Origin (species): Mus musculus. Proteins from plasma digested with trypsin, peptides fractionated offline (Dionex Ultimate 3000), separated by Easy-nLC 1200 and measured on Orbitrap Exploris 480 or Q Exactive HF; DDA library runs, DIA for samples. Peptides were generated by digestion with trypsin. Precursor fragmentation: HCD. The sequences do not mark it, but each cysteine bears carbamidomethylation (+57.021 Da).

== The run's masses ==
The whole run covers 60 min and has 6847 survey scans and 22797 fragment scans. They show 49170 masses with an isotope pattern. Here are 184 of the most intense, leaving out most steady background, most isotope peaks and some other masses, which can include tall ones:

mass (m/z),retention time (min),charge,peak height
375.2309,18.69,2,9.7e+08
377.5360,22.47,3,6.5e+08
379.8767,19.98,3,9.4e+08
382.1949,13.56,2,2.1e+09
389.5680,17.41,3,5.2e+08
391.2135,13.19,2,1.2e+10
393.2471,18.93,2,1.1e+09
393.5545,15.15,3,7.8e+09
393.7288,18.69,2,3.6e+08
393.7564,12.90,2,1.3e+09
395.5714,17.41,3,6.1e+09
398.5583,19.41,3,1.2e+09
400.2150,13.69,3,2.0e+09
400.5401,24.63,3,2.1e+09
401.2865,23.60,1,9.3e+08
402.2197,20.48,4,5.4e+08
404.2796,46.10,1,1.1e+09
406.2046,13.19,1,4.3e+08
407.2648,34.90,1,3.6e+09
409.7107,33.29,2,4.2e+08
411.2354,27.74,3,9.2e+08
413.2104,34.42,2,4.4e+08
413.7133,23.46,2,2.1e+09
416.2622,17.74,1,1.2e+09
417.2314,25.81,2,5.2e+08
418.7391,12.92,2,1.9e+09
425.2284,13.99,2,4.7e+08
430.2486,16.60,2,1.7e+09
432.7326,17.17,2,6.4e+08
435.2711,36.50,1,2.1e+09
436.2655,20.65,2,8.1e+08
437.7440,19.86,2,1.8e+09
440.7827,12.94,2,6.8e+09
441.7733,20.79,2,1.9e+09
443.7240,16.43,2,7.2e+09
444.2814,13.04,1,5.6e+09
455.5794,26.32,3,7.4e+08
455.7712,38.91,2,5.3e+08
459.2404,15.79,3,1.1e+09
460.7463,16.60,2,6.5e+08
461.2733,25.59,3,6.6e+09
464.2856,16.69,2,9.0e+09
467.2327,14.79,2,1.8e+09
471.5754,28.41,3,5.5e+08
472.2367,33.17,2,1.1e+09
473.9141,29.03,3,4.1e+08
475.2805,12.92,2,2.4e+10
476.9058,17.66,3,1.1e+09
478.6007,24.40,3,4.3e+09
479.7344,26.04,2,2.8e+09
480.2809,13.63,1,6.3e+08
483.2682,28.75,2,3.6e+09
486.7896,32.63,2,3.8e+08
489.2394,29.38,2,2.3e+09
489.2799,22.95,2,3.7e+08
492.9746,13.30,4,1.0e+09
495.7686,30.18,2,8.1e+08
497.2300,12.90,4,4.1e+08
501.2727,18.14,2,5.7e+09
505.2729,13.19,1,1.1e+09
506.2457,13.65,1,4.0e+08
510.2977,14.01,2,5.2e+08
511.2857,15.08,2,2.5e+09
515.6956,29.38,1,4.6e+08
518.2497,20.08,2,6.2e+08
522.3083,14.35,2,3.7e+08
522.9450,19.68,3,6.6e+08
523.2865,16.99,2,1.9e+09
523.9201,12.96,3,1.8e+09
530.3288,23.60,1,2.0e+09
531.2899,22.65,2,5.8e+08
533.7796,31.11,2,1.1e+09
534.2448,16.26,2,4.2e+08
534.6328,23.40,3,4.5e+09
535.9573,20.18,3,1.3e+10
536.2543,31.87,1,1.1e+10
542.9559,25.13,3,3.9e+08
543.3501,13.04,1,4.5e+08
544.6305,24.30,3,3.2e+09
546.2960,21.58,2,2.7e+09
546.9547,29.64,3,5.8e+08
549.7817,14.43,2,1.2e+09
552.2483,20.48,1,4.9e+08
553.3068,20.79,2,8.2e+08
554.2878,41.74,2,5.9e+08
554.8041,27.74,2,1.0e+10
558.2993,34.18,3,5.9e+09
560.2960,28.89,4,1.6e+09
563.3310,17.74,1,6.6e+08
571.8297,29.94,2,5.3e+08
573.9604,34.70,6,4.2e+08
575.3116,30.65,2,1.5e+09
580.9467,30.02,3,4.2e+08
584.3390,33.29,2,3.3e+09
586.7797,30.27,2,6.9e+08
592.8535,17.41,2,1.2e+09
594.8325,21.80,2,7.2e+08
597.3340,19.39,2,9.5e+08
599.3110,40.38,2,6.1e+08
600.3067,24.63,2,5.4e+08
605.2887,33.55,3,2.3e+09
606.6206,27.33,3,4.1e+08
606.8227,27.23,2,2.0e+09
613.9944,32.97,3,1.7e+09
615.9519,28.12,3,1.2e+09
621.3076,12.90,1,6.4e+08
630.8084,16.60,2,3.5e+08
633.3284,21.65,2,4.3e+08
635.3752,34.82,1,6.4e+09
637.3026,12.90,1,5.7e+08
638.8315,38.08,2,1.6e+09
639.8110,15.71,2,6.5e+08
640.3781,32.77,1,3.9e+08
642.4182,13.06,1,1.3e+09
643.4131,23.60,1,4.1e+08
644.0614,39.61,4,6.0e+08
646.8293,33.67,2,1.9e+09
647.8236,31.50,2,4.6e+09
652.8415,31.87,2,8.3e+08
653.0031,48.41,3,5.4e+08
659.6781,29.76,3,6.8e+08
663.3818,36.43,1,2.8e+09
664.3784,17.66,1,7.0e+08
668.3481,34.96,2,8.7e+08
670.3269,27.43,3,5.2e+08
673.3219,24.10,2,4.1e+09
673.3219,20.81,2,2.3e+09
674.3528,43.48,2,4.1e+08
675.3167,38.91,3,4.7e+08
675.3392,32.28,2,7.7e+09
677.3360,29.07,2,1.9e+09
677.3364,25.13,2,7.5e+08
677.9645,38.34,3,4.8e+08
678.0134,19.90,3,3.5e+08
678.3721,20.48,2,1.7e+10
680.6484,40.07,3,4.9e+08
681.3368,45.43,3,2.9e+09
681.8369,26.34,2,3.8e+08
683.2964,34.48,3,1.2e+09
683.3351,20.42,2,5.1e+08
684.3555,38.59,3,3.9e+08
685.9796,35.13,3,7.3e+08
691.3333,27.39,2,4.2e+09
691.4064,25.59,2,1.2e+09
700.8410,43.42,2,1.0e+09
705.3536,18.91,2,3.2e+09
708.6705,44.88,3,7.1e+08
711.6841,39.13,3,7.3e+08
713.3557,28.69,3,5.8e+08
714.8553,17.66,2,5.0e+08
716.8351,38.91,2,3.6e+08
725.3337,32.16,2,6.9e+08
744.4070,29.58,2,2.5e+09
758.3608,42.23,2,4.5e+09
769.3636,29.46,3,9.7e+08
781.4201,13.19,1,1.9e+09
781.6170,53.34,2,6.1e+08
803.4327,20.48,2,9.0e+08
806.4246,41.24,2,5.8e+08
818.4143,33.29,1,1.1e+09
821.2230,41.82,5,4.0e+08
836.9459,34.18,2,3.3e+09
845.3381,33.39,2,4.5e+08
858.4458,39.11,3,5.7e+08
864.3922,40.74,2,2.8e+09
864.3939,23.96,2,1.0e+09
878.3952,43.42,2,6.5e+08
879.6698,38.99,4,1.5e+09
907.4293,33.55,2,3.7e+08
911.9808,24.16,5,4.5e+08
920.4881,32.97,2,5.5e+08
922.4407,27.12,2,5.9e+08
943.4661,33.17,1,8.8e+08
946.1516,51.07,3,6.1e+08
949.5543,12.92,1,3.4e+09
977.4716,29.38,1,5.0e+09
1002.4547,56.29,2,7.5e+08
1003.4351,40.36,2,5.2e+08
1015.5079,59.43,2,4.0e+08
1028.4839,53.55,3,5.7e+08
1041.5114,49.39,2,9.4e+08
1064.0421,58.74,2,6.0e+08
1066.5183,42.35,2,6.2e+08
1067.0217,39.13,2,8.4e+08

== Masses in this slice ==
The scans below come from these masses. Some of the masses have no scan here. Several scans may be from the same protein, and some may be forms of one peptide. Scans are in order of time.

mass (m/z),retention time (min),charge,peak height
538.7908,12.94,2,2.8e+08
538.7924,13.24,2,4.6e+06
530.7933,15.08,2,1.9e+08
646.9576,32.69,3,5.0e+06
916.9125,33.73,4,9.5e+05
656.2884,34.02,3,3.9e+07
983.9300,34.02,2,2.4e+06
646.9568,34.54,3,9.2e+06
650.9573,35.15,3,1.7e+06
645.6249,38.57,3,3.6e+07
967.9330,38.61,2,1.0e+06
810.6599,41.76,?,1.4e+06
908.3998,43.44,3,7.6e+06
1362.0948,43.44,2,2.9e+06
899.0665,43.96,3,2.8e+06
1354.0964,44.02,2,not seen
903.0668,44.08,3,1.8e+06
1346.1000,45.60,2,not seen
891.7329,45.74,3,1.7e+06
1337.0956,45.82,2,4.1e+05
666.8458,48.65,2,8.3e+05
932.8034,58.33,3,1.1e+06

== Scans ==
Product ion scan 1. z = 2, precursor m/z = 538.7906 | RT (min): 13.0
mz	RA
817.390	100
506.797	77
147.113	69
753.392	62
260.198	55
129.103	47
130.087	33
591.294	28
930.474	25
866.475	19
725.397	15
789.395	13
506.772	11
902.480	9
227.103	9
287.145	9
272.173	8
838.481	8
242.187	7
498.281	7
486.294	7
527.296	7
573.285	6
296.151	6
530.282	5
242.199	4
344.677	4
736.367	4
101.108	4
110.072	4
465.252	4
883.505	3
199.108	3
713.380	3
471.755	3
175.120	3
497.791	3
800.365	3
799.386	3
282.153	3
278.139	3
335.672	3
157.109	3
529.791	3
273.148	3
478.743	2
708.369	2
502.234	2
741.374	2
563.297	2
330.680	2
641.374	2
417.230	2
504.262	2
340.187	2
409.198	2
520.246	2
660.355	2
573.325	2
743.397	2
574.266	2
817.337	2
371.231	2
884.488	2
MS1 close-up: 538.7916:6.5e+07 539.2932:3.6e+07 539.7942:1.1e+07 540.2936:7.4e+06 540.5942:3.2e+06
Fragment ions: 101.108 (immonium K) | 129.103 (y(1)-H2O) | 130.087 (y(1)-NH3) | 147.113 (y(1)) | 199.108 (int PE-CO) | 227.103 (int PE) | 242.187 (y(2)-H2O) | 242.199 (a(2)) | 260.198 (y(2)) | 287.145 (b(5)-H2O^2) | 296.151 (b(5)^2) | 330.680 (y(6)^2) | 335.672 (b(6)-H2O^2) | 340.187 (int PEL) | 344.677 (b(6)^2) | 371.231 (y(3)-H2O) | 409.198 (b(7)^2) | 417.230 (b(3)) | 486.294 (y(4)) | 504.262 (b(4)) | 506.797 (parent-CH4SO^2) | 527.296 (b(5)-CH4SO) | 529.791 (parent-H2O^2) | 530.282 (parent-NH3^2) | 563.297 (a(5)) | 573.285 (b(5)-H2O) | 573.325 (y(5)) | 574.266 (b(5)-NH3) | 591.294 (b(5)) | 660.355 (y(6)) | 743.397 (y(7)-CH4SO) | 753.392 (b(7)-CH4SO) | 789.395 (a(7)) | 799.386 (b(7)-H2O) | 800.365 (b(7)-NH3) | 817.390 (b(7)) | 866.475 (b(8)-CH4SO) | 902.480 (a(8)) | 930.474 (b(8))
Peptide call: RLM[Oxidation]SSPELK (confidence 0.99)

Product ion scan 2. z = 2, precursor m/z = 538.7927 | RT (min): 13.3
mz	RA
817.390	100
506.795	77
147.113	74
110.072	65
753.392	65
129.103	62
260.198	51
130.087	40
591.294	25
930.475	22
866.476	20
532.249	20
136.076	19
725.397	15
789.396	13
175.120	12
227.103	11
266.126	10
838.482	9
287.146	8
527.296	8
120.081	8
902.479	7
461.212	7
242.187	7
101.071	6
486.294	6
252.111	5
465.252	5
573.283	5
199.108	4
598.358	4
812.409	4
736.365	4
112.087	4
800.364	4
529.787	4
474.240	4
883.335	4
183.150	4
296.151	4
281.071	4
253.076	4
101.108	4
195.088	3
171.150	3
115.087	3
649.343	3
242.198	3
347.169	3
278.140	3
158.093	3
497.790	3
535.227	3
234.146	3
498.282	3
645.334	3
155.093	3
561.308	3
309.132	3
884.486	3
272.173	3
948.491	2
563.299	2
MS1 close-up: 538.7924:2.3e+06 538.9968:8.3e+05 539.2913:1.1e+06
Same precursor as scan 1 and at about the same time. Recurring here: scan 1's b(5), b(5)^2, b(7), b(8), y(1), y(2) and y(4).
Fragment ions: 101.108 (immonium K) | 112.087 (immonium R-NH3) | 129.103 (y(1)-H2O) | 130.087 (y(1)-NH3) | 147.113 (y(1)) | 199.108 (int PE-CO) | 227.103 (int PE) | 242.187 (y(2)-H2O) | 242.198 (a(2)) | 260.198 (y(2)) | 287.146 (b(5)-H2O^2) | 296.151 (b(5)^2) | 486.294 (y(4)) | 506.795 (parent-CH4SO^2) | 527.296 (b(5)-CH4SO) | 529.787 (parent-H2O^2) | 563.299 (a(5)) | 573.283 (b(5)-H2O) | 591.294 (b(5)) | 753.392 (b(7)-CH4SO) | 789.396 (a(7)) | 800.364 (b(7)-NH3) | 817.390 (b(7)) | 866.476 (b(8)-CH4SO) | 902.479 (a(8)) | 930.475 (b(8))
Peptide call: RLM[Oxidation]SSPELK (confidence 0.90)

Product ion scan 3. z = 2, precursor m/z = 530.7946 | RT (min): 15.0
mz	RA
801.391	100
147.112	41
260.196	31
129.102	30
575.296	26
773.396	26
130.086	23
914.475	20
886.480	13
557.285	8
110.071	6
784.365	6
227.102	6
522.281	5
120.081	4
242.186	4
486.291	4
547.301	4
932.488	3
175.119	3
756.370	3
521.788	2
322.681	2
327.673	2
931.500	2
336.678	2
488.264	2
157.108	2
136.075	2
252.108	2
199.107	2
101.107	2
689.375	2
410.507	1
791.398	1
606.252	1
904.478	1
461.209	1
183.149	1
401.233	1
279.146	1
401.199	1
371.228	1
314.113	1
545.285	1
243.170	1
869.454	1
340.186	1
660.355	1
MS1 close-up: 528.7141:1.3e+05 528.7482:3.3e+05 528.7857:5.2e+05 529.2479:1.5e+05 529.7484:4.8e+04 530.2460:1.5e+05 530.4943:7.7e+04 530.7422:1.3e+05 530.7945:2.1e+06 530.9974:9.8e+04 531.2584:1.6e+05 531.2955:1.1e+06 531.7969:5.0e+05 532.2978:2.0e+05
Against scan 1, the neutral mass is about 15.99 Da lighter. Recurring here: scan 1's y(1), y(2), y(4) and y(6). Moved by the same mass, divided by the ion's charge: scan 1's b(3) to 401.233, b(4) to 488.264, b(5) to 575.296, b(6)^2 to 336.678, b(7) to 801.391.
Fragment ions: 101.107 (immonium K) | 129.102 (y(1)-H2O) | 130.086 (y(1)-NH3) | 147.112 (y(1)) | 199.107 (int PE-CO) | 227.102 (int PE) | 242.186 (y(2)-H2O) | 243.170 (y(2)-NH3) | 260.196 (y(2)) | 279.146 (b(5)-H2O^2) | 327.673 (b(6)-H2O^2) | 336.678 (b(6)^2) | 340.186 (int PEL) | 371.228 (y(3)-H2O) | 401.199 (b(7)^2) | 401.233 (b(3)) | 486.291 (y(4)) | 488.264 (b(4)) | 521.788 (parent-H2O^2) | 522.281 (parent-NH3^2) | 547.301 (a(5)) | 557.285 (b(5)-H2O) | 575.296 (b(5)) | 660.355 (y(6)) | 773.396 (a(7)) | 784.365 (b(7)-NH3) | 791.398 (y(7)) | 801.391 (b(7)) | 886.480 (a(8)) | 904.478 (y(8)) | 914.475 (b(8))
Peptide call: RLMSSPELK (confidence 0.99)

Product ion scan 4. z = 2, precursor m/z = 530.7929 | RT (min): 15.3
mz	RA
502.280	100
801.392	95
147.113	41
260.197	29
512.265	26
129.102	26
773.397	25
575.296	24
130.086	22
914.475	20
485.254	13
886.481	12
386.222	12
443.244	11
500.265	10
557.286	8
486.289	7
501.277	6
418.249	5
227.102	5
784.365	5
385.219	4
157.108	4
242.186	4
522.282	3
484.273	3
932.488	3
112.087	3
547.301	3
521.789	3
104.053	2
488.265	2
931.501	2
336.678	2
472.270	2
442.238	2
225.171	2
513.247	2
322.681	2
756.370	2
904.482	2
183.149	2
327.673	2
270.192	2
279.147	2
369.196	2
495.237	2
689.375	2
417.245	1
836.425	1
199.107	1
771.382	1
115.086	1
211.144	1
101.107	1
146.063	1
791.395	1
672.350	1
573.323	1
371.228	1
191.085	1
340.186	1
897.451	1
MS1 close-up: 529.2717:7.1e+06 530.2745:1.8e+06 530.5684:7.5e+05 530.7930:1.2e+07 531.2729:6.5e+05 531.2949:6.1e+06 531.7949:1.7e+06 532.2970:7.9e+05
Same precursor as scan 3 and at about the same time. Recurring here: scan 3's b(6)^2, b(7), b(8), y(1), y(2), y(4), y(7) and y(8).
Fragment ions: 101.107 (immonium K) | 104.053 (immonium M) | 112.087 (immonium R-NH3) | 129.102 (y(1)-H2O) | 130.086 (y(1)-NH3) | 147.113 (y(1)) | 199.107 (int PE-CO) | 227.102 (int PE) | 242.186 (y(2)-H2O) | 260.197 (y(2)) | 270.192 (b(2)) | 279.147 (b(5)-H2O^2) | 327.673 (b(6)-H2O^2) | 336.678 (b(6)^2) | 340.186 (int PEL) | 371.228 (y(3)-H2O) | 486.289 (y(4)) | 488.265 (b(4)) | 521.789 (parent-H2O^2) | 522.282 (parent-NH3^2) | 547.301 (a(5)) | 557.286 (b(5)-H2O) | 573.323 (y(5)) | 575.296 (b(5)) | 672.350 (b(6)) | 773.397 (a(7)) | 784.365 (b(7)-NH3) | 791.395 (y(7)) | 801.392 (b(7)) | 886.481 (a(8)) | 897.451 (b(8)-NH3) | 904.482 (y(8)) | 914.475 (b(8))
Peptide call: RLMSSPELK (confidence 0.99)

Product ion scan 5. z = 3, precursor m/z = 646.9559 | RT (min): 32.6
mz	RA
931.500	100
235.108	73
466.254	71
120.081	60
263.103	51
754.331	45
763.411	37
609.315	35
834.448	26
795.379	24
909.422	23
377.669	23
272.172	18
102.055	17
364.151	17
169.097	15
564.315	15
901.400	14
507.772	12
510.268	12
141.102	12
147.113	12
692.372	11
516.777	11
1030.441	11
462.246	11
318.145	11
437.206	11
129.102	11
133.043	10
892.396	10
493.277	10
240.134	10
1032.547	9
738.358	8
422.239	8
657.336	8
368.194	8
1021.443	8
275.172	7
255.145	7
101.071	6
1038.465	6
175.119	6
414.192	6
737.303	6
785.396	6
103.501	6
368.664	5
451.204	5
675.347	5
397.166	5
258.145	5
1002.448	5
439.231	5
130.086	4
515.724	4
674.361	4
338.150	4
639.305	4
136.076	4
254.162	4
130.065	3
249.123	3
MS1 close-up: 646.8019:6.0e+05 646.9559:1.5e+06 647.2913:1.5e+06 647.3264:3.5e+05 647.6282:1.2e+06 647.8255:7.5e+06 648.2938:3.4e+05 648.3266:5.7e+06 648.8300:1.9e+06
Fragment ions: 101.071 (immonium Q) | 102.055 (immonium E) | 120.081 (immonium F) | 133.043 (a(1)) | 175.119 (y(1)) | 254.162 (y(2)-H2O) | 255.145 (y(2)-NH3) | 272.172 (y(2)) | 368.664 (b(6)-H2O^2) | 377.669 (b(6)^2) | 397.166 (b(3)-NH3) | 414.192 (b(3)) | 451.204 (b(7)^2) | 462.246 (y(3)) | 515.724 (b(8)^2) | 609.315 (y(4)) | 639.305 (b(5)) | 737.303 (b(6)-NH3) | 738.358 (y(5)) | 754.331 (b(6)) | 795.379 (y(6)) | 892.396 (y(7)-NH3) | 901.400 (b(7)) | 909.422 (y(7)) | 1002.448 (a(8)) | 1021.443 (y(8)-NH3) | 1030.441 (b(8)) | 1038.465 (y(8))
Peptide call: CPRPQDFENGEFW[Trp->Kynurenin]PR (confidence 0.90)

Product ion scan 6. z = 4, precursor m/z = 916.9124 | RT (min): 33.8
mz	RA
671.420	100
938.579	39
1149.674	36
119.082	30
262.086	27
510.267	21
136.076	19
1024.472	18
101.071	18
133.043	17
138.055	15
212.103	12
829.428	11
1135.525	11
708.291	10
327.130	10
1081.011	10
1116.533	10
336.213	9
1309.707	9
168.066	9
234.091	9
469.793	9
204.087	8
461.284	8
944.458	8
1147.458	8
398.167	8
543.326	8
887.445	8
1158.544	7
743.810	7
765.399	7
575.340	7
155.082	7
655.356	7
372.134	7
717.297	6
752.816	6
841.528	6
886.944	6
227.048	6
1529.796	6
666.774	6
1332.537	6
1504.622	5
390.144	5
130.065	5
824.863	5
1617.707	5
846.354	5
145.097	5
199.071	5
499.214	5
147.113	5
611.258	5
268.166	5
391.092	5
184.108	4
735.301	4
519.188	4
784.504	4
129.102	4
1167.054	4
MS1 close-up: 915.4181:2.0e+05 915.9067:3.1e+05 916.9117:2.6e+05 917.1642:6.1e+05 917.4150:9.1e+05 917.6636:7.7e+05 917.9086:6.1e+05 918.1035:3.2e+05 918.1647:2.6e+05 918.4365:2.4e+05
Fragment ions: 101.071 (immonium Q) | 129.102 (y(1)-H2O) | 133.043 (immonium C(cam)) | 136.076 (immonium Y) | 147.113 (y(1)) | 155.082 (int PG) | 184.108 (int PN-CO) | 212.103 (int PN) | 234.091 (a(2)) | 262.086 (b(2)) | 268.166 (int PGI) | 336.213 (y(6)^2) | 372.134 (b(3)-H2O) | 390.144 (b(3)) | 391.092 (int CDD) | 461.284 (y(4)) | 469.793 (y(9)^2) | 519.188 (b(4)) | 575.340 (y(11)^2) | 655.356 (y(12)^2) | 666.774 (b(11)^2) | 671.420 (y(6)) | 708.291 (b(12)-H2O^2) | 717.297 (b(12)^2) | 743.810 (b(13)-H2O^2) | 752.816 (b(13)^2) | 765.399 (y(14)^2) | 784.504 (y(7)) | 829.428 (y(16)^2) | 841.528 (y(8)) | 846.354 (b(7)) | 886.944 (y(17)^2) | 887.445 (y(17)^2 M+1) | 938.579 (y(9)) | 944.458 (y(18)^2) | 1024.472 (y(19)^2) | 1081.011 (y(20)^2) | 1116.533 (y(21)^2) | 1147.458 (b(9)) | 1149.674 (y(11)) | 1158.544 (y(22)-NH3^2) | 1167.054 (y(22)^2) | 1309.707 (y(12)) | 1332.537 (b(11)) | 1504.622 (b(13)) | 1529.796 (y(14)) | 1617.707 (b(14))
Peptide call: TCQENGRWDGQTAICDDGAGYCPNPGIPIGTRK (confidence 0.99)

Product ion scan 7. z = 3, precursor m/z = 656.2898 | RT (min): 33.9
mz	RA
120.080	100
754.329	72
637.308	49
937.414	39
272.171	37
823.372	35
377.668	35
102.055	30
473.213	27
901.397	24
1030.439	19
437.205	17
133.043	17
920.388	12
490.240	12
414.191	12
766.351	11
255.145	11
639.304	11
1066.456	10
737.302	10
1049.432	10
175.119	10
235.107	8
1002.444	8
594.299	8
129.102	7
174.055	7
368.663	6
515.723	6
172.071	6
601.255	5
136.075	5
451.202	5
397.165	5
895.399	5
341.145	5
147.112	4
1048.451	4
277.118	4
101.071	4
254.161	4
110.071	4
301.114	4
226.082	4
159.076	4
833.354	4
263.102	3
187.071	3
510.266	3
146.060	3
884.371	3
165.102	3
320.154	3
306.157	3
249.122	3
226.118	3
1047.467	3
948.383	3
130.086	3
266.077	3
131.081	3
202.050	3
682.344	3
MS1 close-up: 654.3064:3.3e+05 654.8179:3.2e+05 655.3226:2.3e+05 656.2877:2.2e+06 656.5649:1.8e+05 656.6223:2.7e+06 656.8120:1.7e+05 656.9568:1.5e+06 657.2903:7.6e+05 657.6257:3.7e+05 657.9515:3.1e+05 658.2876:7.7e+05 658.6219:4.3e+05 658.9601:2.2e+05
Relative to scan 5, this peptide measures about 28.00 Da heavier. Recurring here: scan 5's b(6), b(6)^2, b(7), b(7)^2, b(8), b(8)^2, y(1) and y(2). Moved by the same mass: that scan's y(3) to 490.240, y(4) to 637.308, y(5) to 766.351, y(6) to 823.372, y(7) to 937.414.
Fragment ions: 101.071 (immonium Q) | 102.055 (immonium E) | 120.080 (immonium F) | 133.043 (a(1)) | 159.076 (int GE-CO) | 172.071 (int NG) | 175.119 (y(1)) | 187.071 (int GE) | 226.118 (int PQ) | 235.107 (int DF-CO) | 249.122 (int FE-CO) | 254.161 (y(2)-H2O) | 255.145 (y(2)-NH3) | 263.102 (int DF) | 272.171 (y(2)) | 277.118 (int FE) | 301.114 (int ENG) | 320.154 (b(5)^2) | 341.145 (int PQD) | 368.663 (b(6)-H2O^2) | 377.668 (b(6)^2) | 397.165 (b(3)-NH3) | 414.191 (b(3)) | 451.202 (b(7)^2) | 473.213 (y(3)-NH3) | 490.240 (y(3)) | 515.723 (b(8)^2) | 594.299 (int PRPQD) | 601.255 (b(10)^2) | 637.308 (y(4)) | 639.304 (b(5)) | 737.302 (b(6)-NH3) | 754.329 (b(6)) | 766.351 (y(5)) | 823.372 (y(6)) | 884.371 (b(7)-NH3) | 895.399 (y(14)-NH3^2) | 901.397 (b(7)) | 920.388 (y(7)-NH3) | 937.414 (y(7)) | 1002.444 (a(8)) | 1030.439 (b(8)) | 1048.451 (y(8)-H2O) | 1049.432 (y(8)-NH3) | 1066.456 (y(8))
Peptide call: CPRPQDFENGEFW[Dioxidation]PR (confidence 0.90)

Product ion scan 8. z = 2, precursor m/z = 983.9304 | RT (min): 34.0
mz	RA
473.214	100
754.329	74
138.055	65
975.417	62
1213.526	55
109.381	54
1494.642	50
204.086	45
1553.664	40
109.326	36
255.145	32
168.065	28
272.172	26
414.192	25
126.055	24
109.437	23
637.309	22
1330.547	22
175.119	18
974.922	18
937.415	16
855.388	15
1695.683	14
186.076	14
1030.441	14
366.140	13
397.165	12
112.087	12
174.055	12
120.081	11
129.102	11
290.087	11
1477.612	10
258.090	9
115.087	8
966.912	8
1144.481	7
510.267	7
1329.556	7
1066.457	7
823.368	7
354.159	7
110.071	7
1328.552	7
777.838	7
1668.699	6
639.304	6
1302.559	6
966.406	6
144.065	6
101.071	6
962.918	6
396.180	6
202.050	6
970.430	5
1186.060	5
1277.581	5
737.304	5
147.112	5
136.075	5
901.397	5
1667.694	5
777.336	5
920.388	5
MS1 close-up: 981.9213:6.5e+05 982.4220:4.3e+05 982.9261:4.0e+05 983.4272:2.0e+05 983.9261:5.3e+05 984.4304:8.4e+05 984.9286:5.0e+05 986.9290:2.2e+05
The same neutral mass as scan 7, in a different charge state and at about the same time. Shared peaks include scan 7's b(7), b(8), y(1), y(2), y(4), y(6), y(7) and y(8).
Fragment ions: 101.071 (immonium Q) | 112.087 (immonium R-NH3) | 120.081 (immonium F) | 175.119 (y(1)) | 255.145 (y(2)-NH3) | 258.090 (b(2)) | 272.172 (y(2)) | 396.180 (b(3)-H2O) | 397.165 (b(3)-NH3) | 414.192 (b(3)) | 473.214 (y(3)-NH3) | 637.309 (y(4)) | 639.304 (b(5)) | 737.304 (b(6)-NH3) | 754.329 (b(6)) | 777.336 (y(12)^2) | 777.838 (y(12)^2 M+1) | 823.368 (y(6)) | 855.388 (y(13)^2) | 901.397 (b(7)) | 920.388 (y(7)-NH3) | 937.415 (y(7)) | 974.922 (parent-H2O^2) | 975.417 (parent-NH3^2) | 1030.441 (b(8)) | 1066.457 (y(8)) | 1144.481 (b(9)) | 1213.526 (y(9)) | 1302.559 (a(11)) | 1328.552 (y(10)) | 1329.556 (y(10) M+1) | 1330.547 (b(11)) | 1477.612 (b(12)) | 1553.664 (y(12)) | 1667.694 (a(13)) | 1668.699 (a(13) M+1) | 1695.683 (b(13))
Peptide call: CPRPQDFENGEFW[Dioxidation]PR (confidence 0.90)

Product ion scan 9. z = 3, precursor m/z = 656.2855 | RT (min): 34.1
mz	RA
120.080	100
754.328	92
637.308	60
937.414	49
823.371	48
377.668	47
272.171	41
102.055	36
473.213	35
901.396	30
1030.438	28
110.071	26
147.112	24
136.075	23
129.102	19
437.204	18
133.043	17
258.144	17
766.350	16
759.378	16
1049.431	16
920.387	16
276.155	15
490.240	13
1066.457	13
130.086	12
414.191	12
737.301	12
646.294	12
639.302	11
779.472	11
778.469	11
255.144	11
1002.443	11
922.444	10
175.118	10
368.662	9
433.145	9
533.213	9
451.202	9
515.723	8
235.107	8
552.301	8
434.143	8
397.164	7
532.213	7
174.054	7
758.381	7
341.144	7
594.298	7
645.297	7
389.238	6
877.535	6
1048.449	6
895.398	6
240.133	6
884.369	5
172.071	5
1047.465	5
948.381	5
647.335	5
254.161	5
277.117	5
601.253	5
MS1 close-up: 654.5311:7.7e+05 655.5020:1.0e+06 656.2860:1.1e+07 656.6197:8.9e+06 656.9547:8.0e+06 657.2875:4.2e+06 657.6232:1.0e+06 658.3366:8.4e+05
The same neutral mass as scan 8, at another charge and at about the same time. The peaks in common include that scan's b(7), b(8), y(1), y(2), y(4), y(6), y(7) and y(8).
Fragment ions: 102.055 (immonium E) | 120.080 (immonium F) | 133.043 (a(1)) | 172.071 (int NG) | 175.118 (y(1)) | 254.161 (y(2)-H2O) | 255.144 (y(2)-NH3) | 272.171 (y(2)) | 277.117 (int FE) | 341.144 (int PQD) | 368.662 (b(6)-H2O^2) | 377.668 (b(6)^2) | 397.164 (b(3)-NH3) | 414.191 (b(3)) | 451.202 (b(7)^2) | 473.213 (y(3)-NH3) | 490.240 (y(3)) | 515.723 (b(8)^2) | 594.298 (int PRPQD) | 601.253 (b(10)^2) | 637.308 (y(4)) | 639.302 (b(5)) | 737.301 (b(6)-NH3) | 754.328 (b(6)) | 766.350 (y(5)) | 823.371 (y(6)) | 884.369 (b(7)-NH3) | 895.398 (y(14)-NH3^2) | 901.396 (b(7)) | 920.387 (y(7)-NH3) | 937.414 (y(7)) | 1002.443 (a(8)) | 1030.438 (b(8)) | 1048.449 (y(8)-H2O) | 1049.431 (y(8)-NH3) | 1066.457 (y(8))
Peptide call: CPRPQDFENGEFW[Dioxidation]PR (confidence 0.90)

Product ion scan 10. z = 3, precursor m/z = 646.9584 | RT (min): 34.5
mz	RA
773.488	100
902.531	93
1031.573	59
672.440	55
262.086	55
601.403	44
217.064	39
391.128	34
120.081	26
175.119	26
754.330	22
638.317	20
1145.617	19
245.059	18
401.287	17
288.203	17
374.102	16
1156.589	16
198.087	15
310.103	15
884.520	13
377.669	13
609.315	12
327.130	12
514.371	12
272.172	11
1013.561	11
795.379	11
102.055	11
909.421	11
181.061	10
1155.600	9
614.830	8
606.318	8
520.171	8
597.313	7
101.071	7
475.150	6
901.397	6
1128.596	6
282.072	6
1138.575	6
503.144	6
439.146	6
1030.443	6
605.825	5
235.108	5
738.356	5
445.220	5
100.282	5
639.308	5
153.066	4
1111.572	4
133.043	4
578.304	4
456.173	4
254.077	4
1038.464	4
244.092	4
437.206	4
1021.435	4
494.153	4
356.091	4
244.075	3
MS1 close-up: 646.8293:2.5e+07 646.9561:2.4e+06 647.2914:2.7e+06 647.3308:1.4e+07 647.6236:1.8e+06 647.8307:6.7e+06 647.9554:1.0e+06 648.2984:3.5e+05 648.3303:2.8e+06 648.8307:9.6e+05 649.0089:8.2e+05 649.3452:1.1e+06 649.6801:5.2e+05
The same precursor as scan 5, but 2 min later. The peaks in common include that scan's b(8), y(1), y(2), y(4), y(5), y(6), y(7) and y(8).
Fragment ions: 101.071 (immonium Q) | 102.055 (immonium E) | 120.081 (immonium F) | 133.043 (a(1)) | 175.119 (y(1)) | 272.172 (y(2)) | 377.669 (b(6)^2) | 445.220 (y(3)-NH3) | 609.315 (y(4)) | 639.308 (b(5)) | 738.356 (y(5)) | 754.330 (b(6)) | 795.379 (y(6)) | 901.397 (b(7)) | 909.421 (y(7)) | 1021.435 (y(8)-NH3) | 1030.443 (b(8)) | 1038.464 (y(8))
Peptide call: CPRPQDFENGEFW[Trp->Kynurenin]PR (confidence 0.90)

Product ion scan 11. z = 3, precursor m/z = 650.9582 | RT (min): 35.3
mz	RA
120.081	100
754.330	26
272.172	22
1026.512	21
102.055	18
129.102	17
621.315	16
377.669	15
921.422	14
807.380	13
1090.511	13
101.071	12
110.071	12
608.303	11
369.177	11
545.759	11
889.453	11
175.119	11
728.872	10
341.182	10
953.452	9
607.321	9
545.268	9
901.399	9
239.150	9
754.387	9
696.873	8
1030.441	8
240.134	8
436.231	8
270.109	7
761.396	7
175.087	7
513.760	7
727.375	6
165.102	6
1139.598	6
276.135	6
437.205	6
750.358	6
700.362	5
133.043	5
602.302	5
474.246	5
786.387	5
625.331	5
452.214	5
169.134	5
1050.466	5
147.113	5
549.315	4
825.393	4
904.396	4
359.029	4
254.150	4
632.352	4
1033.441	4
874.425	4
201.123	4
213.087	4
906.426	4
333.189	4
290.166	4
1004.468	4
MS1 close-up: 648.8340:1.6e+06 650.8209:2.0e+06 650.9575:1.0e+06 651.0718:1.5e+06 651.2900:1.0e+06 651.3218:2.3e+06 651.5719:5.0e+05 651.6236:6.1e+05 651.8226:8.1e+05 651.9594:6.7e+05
Relative to scan 10, the neutral mass is about 12.00 Da heavier. Recurring here: scan 10's b(6), b(6)^2, b(7), b(8), y(1) and y(2). Moved by the same mass: scan 10's y(4) to 621.315, y(5) to 750.358, y(6) to 807.380, y(7) to 921.422, y(8) to 1050.466.
Fragment ions: 101.071 (immonium Q) | 102.055 (immonium E) | 120.081 (immonium F) | 133.043 (a(1)) | 175.119 (y(1)) | 272.172 (y(2)) | 377.669 (b(6)^2) | 452.214 (y(7)-H2O^2) | 474.246 (y(3)) | 621.315 (y(4)) | 750.358 (y(5)) | 754.330 (b(6)) | 807.380 (y(6)) | 901.399 (b(7)) | 904.396 (y(7)-NH3) | 921.422 (y(7)) | 1030.441 (b(8)) | 1033.441 (y(8)-NH3) | 1050.466 (y(8))
Peptide call: CPRPQDFENGEFW[Oxidation]PR (confidence 0.75)

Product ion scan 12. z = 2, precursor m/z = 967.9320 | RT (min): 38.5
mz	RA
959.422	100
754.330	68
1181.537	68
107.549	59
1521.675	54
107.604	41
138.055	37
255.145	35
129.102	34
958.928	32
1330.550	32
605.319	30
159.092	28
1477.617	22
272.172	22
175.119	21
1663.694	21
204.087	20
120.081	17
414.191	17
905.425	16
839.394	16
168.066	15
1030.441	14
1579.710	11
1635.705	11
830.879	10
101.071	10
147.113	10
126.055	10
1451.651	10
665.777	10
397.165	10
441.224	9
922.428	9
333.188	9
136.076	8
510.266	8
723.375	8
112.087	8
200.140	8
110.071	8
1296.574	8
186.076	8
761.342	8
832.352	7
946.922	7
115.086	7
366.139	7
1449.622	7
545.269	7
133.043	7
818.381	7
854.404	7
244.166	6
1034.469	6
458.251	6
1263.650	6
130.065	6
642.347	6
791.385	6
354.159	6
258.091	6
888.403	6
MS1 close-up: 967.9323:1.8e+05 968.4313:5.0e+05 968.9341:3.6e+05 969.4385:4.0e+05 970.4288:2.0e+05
Relative to scan 5, this peptide measures about 4.00 Da lighter. The peaks in common include that scan's b(3), b(6), b(8), y(1) and y(2). Moved by the same mass: scan 5's y(3) to 458.251, y(4) to 605.319, y(6) to 791.385, y(7) to 905.425, y(8) to 1034.469.
Fragment ions: 101.071 (immonium Q) | 112.087 (immonium R-NH3) | 120.081 (immonium F) | 133.043 (a(1)) | 159.092 (immonium W) | 175.119 (y(1)) | 255.145 (y(2)-NH3) | 258.091 (b(2)) | 272.172 (y(2)) | 397.165 (b(3)-NH3) | 414.191 (b(3)) | 441.224 (y(3)-NH3) | 458.251 (y(3)) | 605.319 (y(4)) | 665.777 (b(11)^2) | 754.330 (b(6)) | 761.342 (y(12)^2) | 791.385 (y(6)) | 830.879 (y(13)-NH3^2) | 832.352 (b(13)^2) | 839.394 (y(13)^2) | 888.403 (y(7)-NH3) | 905.425 (y(7)) | 958.928 (parent-H2O^2) | 959.422 (parent-NH3^2) | 1030.441 (b(8)) | 1034.469 (y(8)) | 1181.537 (y(9)) | 1296.574 (y(10)) | 1330.550 (b(11)) | 1449.622 (a(12)) | 1477.617 (b(12)) | 1521.675 (y(12)) | 1635.705 (a(13)) | 1663.694 (b(13))
Peptide call: CPRPQDFENGEFWPR (confidence 0.99)

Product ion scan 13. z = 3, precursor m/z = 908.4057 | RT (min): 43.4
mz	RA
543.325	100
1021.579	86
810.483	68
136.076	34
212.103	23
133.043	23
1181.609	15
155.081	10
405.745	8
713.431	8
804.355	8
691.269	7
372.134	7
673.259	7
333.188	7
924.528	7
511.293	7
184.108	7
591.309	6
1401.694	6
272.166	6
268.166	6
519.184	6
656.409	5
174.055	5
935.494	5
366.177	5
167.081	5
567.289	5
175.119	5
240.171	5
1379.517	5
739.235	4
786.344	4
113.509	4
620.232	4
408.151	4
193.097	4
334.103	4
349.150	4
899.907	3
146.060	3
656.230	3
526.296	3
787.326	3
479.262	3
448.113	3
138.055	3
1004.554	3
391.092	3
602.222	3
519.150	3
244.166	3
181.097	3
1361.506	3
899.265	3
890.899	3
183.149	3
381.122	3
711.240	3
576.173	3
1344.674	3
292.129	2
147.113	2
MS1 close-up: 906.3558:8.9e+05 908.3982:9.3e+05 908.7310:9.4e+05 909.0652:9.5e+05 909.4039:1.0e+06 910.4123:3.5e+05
Fragment ions: 133.043 (immonium C(cam)) | 136.076 (immonium Y) | 155.081 (int PG) | 175.119 (y(1)) | 184.108 (int PN-CO) | 212.103 (int PN) | 268.166 (int PGI) | 272.166 (y(5)^2) | 292.129 (int AGY) | 333.188 (y(3)) | 334.103 (b(2)) | 349.150 (int GAGY) | 366.177 (int PNPG) | 372.134 (int CPN) | 381.122 (int GYC) | 391.092 (int CDD) | 405.745 (y(8)^2) | 448.113 (int CDDG) | 479.262 (int PNPGI) | 511.293 (y(10)^2) | 519.184 (b(4)) | 526.296 (y(5)-NH3) | 543.325 (y(5)) | 591.309 (y(11)^2) | 602.222 (b(5)-H2O) | 620.232 (b(5)) | 656.409 (y(6)) | 673.259 (b(6)-H2O) | 691.269 (b(6)) | 713.431 (y(7)) | 786.344 (b(7)-H2O) | 787.326 (b(7)-NH3) | 804.355 (b(7)) | 810.483 (y(8)) | 924.528 (y(9)) | 1004.554 (y(10)-NH3) | 1021.579 (y(10)) | 1181.609 (y(11)) | 1344.674 (y(12)) | 1361.506 (b(13)-H2O) | 1379.517 (b(13)) | 1401.694 (y(13))
Peptide call: W[Dioxidation]DGQTAICDDGAGYCPNPGIPIGTR (confidence 0.85)

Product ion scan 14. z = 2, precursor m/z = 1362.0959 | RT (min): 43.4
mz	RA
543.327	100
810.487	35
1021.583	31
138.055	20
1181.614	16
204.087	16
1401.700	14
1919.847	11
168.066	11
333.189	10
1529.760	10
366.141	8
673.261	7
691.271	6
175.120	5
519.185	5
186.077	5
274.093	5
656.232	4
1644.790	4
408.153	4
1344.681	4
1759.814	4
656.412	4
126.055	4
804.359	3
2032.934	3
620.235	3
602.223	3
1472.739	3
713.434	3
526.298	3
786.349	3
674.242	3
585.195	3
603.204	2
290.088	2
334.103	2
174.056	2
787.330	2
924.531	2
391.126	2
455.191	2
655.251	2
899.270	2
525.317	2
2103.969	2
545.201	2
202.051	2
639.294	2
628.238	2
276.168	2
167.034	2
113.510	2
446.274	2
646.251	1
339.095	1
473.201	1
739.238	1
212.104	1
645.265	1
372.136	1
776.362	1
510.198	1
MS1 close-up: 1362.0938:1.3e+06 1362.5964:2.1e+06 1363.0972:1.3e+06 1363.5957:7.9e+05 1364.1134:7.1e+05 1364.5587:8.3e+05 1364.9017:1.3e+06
Same neutral mass as scan 13, in a different charge state and at about the same time. The peaks in common include that scan's y(6), y(7), y(8), y(9), y(10), y(11), y(12) and y(13).
Fragment ions: 175.120 (y(1)) | 212.104 (int PN) | 276.168 (y(2)) | 333.189 (y(3)) | 334.103 (b(2)) | 372.136 (int CPN) | 391.126 (b(3)) | 446.274 (y(4)) | 519.185 (b(4)) | 525.317 (y(5)-H2O) | 526.298 (y(5)-NH3) | 543.327 (y(5)) | 602.223 (b(5)-H2O) | 603.204 (b(5)-NH3) | 620.235 (b(5)) | 656.412 (y(6)) | 673.261 (b(6)-H2O) | 674.242 (b(6)-NH3) | 691.271 (b(6)) | 713.434 (y(7)) | 776.362 (a(7)) | 786.349 (b(7)-H2O) | 787.330 (b(7)-NH3) | 804.359 (b(7)) | 810.487 (y(8)) | 924.531 (y(9)) | 1021.583 (y(10)) | 1181.614 (y(11)) | 1344.681 (y(12)) | 1401.700 (y(13)) | 1472.739 (y(14)) | 1529.760 (y(15)) | 1644.790 (y(16)) | 1759.814 (y(17)) | 1919.847 (y(18)) | 2032.934 (y(19)) | 2103.969 (y(20))
Peptide call: W[Dioxidation]DGQTAICDDGAGYCPNPGIPIGTR (confidence 0.90)

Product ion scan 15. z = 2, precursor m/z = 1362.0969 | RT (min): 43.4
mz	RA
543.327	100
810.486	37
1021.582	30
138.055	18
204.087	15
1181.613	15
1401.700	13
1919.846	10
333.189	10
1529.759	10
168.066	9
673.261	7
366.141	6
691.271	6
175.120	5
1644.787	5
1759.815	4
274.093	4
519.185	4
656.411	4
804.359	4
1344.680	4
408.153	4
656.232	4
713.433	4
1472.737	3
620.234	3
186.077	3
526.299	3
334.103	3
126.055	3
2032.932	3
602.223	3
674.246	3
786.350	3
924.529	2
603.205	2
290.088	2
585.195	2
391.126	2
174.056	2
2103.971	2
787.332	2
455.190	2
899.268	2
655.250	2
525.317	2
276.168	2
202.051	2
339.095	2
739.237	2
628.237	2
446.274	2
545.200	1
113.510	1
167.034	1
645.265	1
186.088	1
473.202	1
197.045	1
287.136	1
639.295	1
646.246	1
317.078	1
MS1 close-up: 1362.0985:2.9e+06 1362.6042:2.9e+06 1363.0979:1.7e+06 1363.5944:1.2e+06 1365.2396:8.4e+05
Same precursor as scan 14 and at about the same time. Recurring here: scan 14's y(13), y(14), y(15), y(16), y(17), y(18), y(19) and y(20).
Fragment ions: 175.120 (y(1)) | 186.088 (int GQ) | 276.168 (y(2)) | 287.136 (int GQT) | 333.189 (y(3)) | 334.103 (b(2)) | 391.126 (b(3)) | 446.274 (y(4)) | 519.185 (b(4)) | 525.317 (y(5)-H2O) | 526.299 (y(5)-NH3) | 543.327 (y(5)) | 602.223 (b(5)-H2O) | 603.205 (b(5)-NH3) | 620.234 (b(5)) | 656.411 (y(6)) | 673.261 (b(6)-H2O) | 674.246 (b(6)-NH3) | 691.271 (b(6)) | 713.433 (y(7)) | 786.350 (b(7)-H2O) | 787.332 (b(7)-NH3) | 804.359 (b(7)) | 810.486 (y(8)) | 924.529 (y(9)) | 1021.582 (y(10)) | 1181.613 (y(11)) | 1344.680 (y(12)) | 1401.700 (y(13)) | 1472.737 (y(14)) | 1529.759 (y(15)) | 1644.787 (y(16)) | 1759.815 (y(17)) | 1919.846 (y(18)) | 2032.932 (y(19)) | 2103.971 (y(20))
Peptide call: W[Dioxidation]DGQTAICDDGAGYCPNPGIPIGTR (confidence 0.90)

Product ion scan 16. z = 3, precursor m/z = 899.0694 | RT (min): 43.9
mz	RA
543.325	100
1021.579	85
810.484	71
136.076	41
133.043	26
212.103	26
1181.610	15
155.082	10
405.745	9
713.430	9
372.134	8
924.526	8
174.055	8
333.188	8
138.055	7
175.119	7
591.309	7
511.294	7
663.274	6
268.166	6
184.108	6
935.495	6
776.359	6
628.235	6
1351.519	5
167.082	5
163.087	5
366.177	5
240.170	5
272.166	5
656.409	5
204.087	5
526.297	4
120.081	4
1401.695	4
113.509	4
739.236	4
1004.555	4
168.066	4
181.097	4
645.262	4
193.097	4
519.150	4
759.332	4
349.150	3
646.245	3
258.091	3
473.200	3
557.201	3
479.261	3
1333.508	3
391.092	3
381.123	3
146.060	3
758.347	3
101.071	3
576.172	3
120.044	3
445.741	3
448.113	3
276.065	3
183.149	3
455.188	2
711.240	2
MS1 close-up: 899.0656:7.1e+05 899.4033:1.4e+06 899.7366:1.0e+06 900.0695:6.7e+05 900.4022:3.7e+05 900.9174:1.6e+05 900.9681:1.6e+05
Compared with scan 14, this peptide measures about 27.99 Da lighter. The peaks in common include scan 14's y(5), y(6), y(7), y(8), y(9), y(10), y(11) and y(13). Moved by the same mass: that scan's b(6) to 663.274, b(7) to 776.359.
Fragment ions: 101.071 (immonium Q) | 133.043 (immonium C(cam)) | 136.076 (immonium Y) | 155.082 (int PG) | 163.087 (a(1)) | 175.119 (y(1)) | 184.108 (int PN-CO) | 212.103 (int PN) | 258.091 (int CP) | 268.166 (int PGI) | 272.166 (y(5)^2) | 276.065 (int CD) | 333.188 (y(3)) | 349.150 (int GAGY) | 366.177 (int PNPG) | 372.134 (int CPN) | 381.123 (int GYC) | 391.092 (int CDD) | 405.745 (y(8)^2) | 448.113 (int CDDG) | 479.261 (int PNPGI) | 511.294 (y(10)^2) | 526.297 (y(5)-NH3) | 543.325 (y(5)) | 591.309 (y(11)^2) | 645.262 (b(6)-H2O) | 646.245 (b(6)-NH3) | 656.409 (y(6)) | 663.274 (b(6)) | 713.430 (y(7)) | 758.347 (b(7)-H2O) | 759.332 (b(7)-NH3) | 776.359 (b(7)) | 810.484 (y(8)) | 924.526 (y(9)) | 1004.555 (y(10)-NH3) | 1021.579 (y(10)) | 1181.610 (y(11)) | 1333.508 (b(13)-H2O) | 1351.519 (b(13)) | 1401.695 (y(13))
Peptide call: W[Trp->Kynurenin]DGQTAICDDGAGYCPNPGIPIGTR (confidence 0.85)

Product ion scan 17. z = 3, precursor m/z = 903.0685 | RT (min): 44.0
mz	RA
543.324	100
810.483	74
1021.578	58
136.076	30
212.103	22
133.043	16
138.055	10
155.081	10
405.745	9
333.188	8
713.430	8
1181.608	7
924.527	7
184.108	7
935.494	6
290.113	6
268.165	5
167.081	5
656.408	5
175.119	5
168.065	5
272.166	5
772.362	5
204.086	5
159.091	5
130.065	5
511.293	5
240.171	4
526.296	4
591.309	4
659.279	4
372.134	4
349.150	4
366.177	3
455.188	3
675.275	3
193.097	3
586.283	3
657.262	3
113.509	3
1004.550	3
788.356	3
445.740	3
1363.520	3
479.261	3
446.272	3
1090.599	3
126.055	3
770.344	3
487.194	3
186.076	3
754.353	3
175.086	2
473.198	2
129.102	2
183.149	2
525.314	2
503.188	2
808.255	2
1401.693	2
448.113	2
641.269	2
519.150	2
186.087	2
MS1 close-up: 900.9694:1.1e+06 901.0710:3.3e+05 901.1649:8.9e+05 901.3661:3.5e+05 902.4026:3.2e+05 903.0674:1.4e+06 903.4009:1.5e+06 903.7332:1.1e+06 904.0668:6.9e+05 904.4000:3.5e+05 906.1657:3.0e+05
Relative to scan 16, this peptide measures about 12.00 Da heavier. Shared peaks include that scan's y(8), y(8)^2, y(9), y(10), y(10)^2, y(11), y(11)^2 and y(13). Moved by the same mass: scan 16's b(6) to 675.275, b(7) to 788.356, b(13) to 1363.520.
Fragment ions: 133.043 (immonium C(cam)) | 136.076 (immonium Y) | 155.081 (int PG) | 159.091 (immonium W) | 175.086 (a(1)) | 175.119 (y(1)) | 184.108 (int PN-CO) | 186.087 (int GQ) | 212.103 (int PN) | 268.165 (int PGI) | 272.166 (y(5)^2) | 290.113 (a(2)) | 333.188 (y(3)) | 349.150 (int GAGY) | 366.177 (int PNPG) | 372.134 (int CPN) | 405.745 (y(8)^2) | 446.272 (y(4)) | 448.113 (int CDDG) | 479.261 (int PNPGI) | 503.188 (b(4)) | 511.293 (y(10)^2) | 525.314 (y(5)-H2O) | 526.296 (y(5)-NH3) | 543.324 (y(5)) | 591.309 (y(11)^2) | 656.408 (y(6)) | 657.262 (b(6)-H2O) | 675.275 (b(6)) | 713.430 (y(7)) | 770.344 (b(7)-H2O) | 788.356 (b(7)) | 810.483 (y(8)) | 924.527 (y(9)) | 1004.550 (y(10)-NH3) | 1021.578 (y(10)) | 1181.608 (y(11)) | 1363.520 (b(13)) | 1401.693 (y(13))
Peptide call: W[Oxidation]DGQTAICDDGAGYCPNPGIPIGTR (confidence 0.55)

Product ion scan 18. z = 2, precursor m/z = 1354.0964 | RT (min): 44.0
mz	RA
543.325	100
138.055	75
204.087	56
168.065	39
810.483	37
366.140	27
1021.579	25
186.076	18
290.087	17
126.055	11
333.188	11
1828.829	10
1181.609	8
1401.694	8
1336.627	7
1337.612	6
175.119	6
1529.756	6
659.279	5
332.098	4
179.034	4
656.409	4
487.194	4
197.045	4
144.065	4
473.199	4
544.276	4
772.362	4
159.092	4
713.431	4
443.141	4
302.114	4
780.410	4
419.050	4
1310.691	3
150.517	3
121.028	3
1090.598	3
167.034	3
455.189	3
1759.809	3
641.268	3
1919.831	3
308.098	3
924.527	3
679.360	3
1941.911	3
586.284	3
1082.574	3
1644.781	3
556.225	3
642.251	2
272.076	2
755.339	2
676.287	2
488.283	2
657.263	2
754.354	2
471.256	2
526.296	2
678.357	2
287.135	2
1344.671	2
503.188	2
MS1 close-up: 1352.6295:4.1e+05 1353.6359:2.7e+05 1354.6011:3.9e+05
Fragment ions: no assignments
Peptide call: no peptide assigned

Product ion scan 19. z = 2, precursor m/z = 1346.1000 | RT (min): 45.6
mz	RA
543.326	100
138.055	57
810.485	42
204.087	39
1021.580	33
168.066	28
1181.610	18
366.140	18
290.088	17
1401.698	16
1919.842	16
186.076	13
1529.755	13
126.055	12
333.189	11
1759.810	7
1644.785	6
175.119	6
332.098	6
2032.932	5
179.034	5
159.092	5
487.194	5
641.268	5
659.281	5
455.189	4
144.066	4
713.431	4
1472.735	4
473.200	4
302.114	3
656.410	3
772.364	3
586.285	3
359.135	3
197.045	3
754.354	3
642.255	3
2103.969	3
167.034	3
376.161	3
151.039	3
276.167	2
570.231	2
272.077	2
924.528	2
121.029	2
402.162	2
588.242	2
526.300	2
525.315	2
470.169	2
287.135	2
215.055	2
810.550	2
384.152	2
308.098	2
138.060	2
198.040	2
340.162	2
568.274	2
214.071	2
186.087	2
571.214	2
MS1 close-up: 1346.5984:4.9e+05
Relative to scan 16, this peptide measures about 4.00 Da lighter. Shared peaks include that scan's y(5), y(6), y(7), y(8), y(9), y(10), y(11) and y(13). Shifted by that mass: scan 16's b(6) to 659.281, b(7) to 772.364.
Fragment ions: 159.092 (immonium W) | 175.119 (y(1)) | 186.087 (int GQ) | 276.167 (y(2)) | 287.135 (int GQT) | 302.114 (b(2)) | 333.189 (y(3)) | 359.135 (b(3)) | 402.162 (int DGQT) | 470.169 (b(4)-NH3) | 487.194 (b(4)) | 525.315 (y(5)-H2O) | 526.300 (y(5)-NH3) | 543.326 (y(5)) | 570.231 (b(5)-H2O) | 571.214 (b(5)-NH3) | 588.242 (b(5)) | 641.268 (b(6)-H2O) | 642.255 (b(6)-NH3) | 656.410 (y(6)) | 659.281 (b(6)) | 713.431 (y(7)) | 754.354 (b(7)-H2O) | 772.364 (b(7)) | 810.485 (y(8)) | 924.528 (y(9)) | 1021.580 (y(10)) | 1181.610 (y(11)) | 1401.698 (y(13)) | 1472.735 (y(14)) | 1529.755 (y(15)) | 1644.785 (y(16)) | 1759.810 (y(17)) | 1919.842 (y(18)) | 2032.932 (y(19)) | 2103.969 (y(20))
Peptide call: WDGQTAICDDGAGYCPNPGIPIGTR (confidence 0.99)

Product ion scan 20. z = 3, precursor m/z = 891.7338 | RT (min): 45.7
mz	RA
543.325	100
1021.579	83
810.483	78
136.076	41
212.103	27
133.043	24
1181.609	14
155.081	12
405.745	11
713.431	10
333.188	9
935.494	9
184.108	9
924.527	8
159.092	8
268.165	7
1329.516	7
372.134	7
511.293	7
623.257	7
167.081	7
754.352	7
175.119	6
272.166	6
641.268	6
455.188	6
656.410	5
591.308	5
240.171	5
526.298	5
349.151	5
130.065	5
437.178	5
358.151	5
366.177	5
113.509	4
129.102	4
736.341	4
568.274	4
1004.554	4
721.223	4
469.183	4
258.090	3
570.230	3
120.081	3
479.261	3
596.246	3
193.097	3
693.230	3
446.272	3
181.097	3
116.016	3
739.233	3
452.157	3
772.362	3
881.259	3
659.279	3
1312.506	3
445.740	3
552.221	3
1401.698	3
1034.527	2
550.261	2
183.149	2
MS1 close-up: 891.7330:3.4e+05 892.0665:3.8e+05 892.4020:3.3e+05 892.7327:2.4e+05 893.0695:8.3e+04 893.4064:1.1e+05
Fragment ions: no assignments
Peptide call: unidentified

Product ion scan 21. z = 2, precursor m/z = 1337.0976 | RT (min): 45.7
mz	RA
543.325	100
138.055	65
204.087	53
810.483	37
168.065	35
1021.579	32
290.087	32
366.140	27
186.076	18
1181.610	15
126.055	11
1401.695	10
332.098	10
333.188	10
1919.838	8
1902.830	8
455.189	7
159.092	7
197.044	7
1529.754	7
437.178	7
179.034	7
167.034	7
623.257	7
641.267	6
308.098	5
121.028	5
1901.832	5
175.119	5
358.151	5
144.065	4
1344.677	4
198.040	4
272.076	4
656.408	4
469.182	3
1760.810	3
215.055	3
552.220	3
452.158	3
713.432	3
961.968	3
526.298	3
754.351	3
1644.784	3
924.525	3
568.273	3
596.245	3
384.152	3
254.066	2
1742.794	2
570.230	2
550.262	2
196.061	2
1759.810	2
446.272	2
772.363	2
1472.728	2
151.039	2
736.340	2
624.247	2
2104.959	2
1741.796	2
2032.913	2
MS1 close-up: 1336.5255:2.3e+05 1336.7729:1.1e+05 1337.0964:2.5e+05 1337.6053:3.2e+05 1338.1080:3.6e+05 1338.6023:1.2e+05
Fragment ions: no assignments
Peptide call: unidentified

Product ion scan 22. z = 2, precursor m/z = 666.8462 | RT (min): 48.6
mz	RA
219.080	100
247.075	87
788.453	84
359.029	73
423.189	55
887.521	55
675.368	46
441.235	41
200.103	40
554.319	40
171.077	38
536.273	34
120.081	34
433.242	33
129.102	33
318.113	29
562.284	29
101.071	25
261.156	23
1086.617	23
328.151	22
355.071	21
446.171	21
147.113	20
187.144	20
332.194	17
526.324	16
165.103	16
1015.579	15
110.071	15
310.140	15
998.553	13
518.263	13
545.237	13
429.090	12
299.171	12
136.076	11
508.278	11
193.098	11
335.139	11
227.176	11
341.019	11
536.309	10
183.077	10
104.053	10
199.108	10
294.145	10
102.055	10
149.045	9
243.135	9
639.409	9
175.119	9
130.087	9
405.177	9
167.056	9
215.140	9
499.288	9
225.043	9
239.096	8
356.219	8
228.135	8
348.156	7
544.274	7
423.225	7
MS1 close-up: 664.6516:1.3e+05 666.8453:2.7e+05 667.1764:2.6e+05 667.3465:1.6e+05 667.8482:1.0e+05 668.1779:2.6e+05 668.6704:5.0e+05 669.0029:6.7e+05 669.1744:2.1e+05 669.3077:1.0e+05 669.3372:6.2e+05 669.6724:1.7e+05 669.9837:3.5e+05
Fragment ions: 101.071 (immonium Q) | 102.055 (immonium E) | 104.053 (immonium M) | 129.102 (y(1)-H2O) | 130.087 (y(1)-NH3) | 147.113 (y(1)) | 200.103 (int AQ) | 215.140 (int LE-CO) | 219.080 (a(2)) | 227.176 (int LL) | 228.135 (int QV) | 243.135 (int LE) | 247.075 (b(2)) | 261.156 (y(2)) | 299.171 (int AQV) | 318.113 (b(3)) | 332.194 (y(3)) | 356.219 (int LLE) | 433.242 (y(4)) | 446.171 (b(4)) | 499.288 (y(9)-H2O^2) | 544.274 (y(5)-H2O) | 545.237 (b(5)) | 562.284 (y(5)) | 675.368 (y(6)) | 788.453 (y(7)) | 887.521 (y(8)) | 998.553 (y(9)-NH3) | 1015.579 (y(9)) | 1086.617 (y(10))
Peptide call: DMAQVLLETANK (confidence 0.99)

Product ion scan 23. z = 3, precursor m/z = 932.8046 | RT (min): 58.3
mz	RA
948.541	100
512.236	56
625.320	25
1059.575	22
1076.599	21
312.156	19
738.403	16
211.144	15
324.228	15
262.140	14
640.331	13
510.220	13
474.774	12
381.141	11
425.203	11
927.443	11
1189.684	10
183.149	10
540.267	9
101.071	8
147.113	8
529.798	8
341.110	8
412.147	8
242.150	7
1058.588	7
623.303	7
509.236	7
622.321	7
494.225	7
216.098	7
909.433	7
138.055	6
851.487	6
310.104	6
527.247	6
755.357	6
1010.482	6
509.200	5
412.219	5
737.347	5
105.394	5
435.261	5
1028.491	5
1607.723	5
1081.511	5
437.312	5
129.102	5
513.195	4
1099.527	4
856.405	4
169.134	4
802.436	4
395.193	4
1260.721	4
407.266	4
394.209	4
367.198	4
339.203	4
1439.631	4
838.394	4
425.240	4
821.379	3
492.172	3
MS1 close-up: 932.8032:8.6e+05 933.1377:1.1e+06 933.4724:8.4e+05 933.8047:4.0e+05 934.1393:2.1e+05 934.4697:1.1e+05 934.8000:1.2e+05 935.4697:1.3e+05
Fragment ions: no assignments
Peptide call: unassigned

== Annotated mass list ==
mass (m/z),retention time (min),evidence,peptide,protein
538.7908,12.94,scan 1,RLM[Oxidation]SSPELK,Apon
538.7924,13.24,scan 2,RLM[Oxidation]SSPELK,Apon
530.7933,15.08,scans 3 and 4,RLMSSPELK,Apon
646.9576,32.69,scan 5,CPRPQDFENGEFW[Trp->Kynurenin]PR,Cfb
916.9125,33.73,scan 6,TCQENGRWDGQTAICDDGAGYCPNPGIPIGTRK,Cfb
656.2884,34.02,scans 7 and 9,CPRPQDFENGEFW[Dioxidation]PR,Cfb
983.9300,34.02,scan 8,CPRPQDFENGEFW[Dioxidation]PR,Cfb
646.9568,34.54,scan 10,CPRPQDFENGEFW[Trp->Kynurenin]PR,Cfb
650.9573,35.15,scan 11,CPRPQDFENGEFW[Oxidation]PR (uncertain),"Cfb, if the peptide is right"
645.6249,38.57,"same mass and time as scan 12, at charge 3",CPRPQDFENGEFWPR,Cfb
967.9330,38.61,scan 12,CPRPQDFENGEFWPR,Cfb
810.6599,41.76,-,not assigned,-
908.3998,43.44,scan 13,W[Dioxidation]DGQTAICDDGAGYCPNPGIPIGTR,Cfb
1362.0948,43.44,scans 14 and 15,W[Dioxidation]DGQTAICDDGAGYCPNPGIPIGTR,Cfb
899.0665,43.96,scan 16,W[Trp->Kynurenin]DGQTAICDDGAGYCPNPGIPIGTR,Cfb
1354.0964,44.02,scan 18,not assigned,-
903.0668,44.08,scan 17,W[Oxidation]DGQTAICDDGAGYCPNPGIPIGTR (uncertain),"Cfb, if the peptide is right"
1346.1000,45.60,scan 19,WDGQTAICDDGAGYCPNPGIPIGTR,Cfb
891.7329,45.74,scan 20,not assigned,-
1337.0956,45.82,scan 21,not assigned,-
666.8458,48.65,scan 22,DMAQVLLETANK,Apon
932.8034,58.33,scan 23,not assigned,-

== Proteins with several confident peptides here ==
- Scans 1, 2, 3, 4 and 22: 2 peptides of Apolipoprotein N (Apon, G3X9D6). These scans cover residues 160-171 and 206-214 of its 251 residues.
- Scans 5, 6, 7, 8, 9, 10, 12, 13, 14, 15, 16 and 19: 3 peptides of Complement factor B (Cfb, P04186). These scans cover residues 100-114 and 141-173 of its 761 residues. Scans 11 and 17 may belong here too.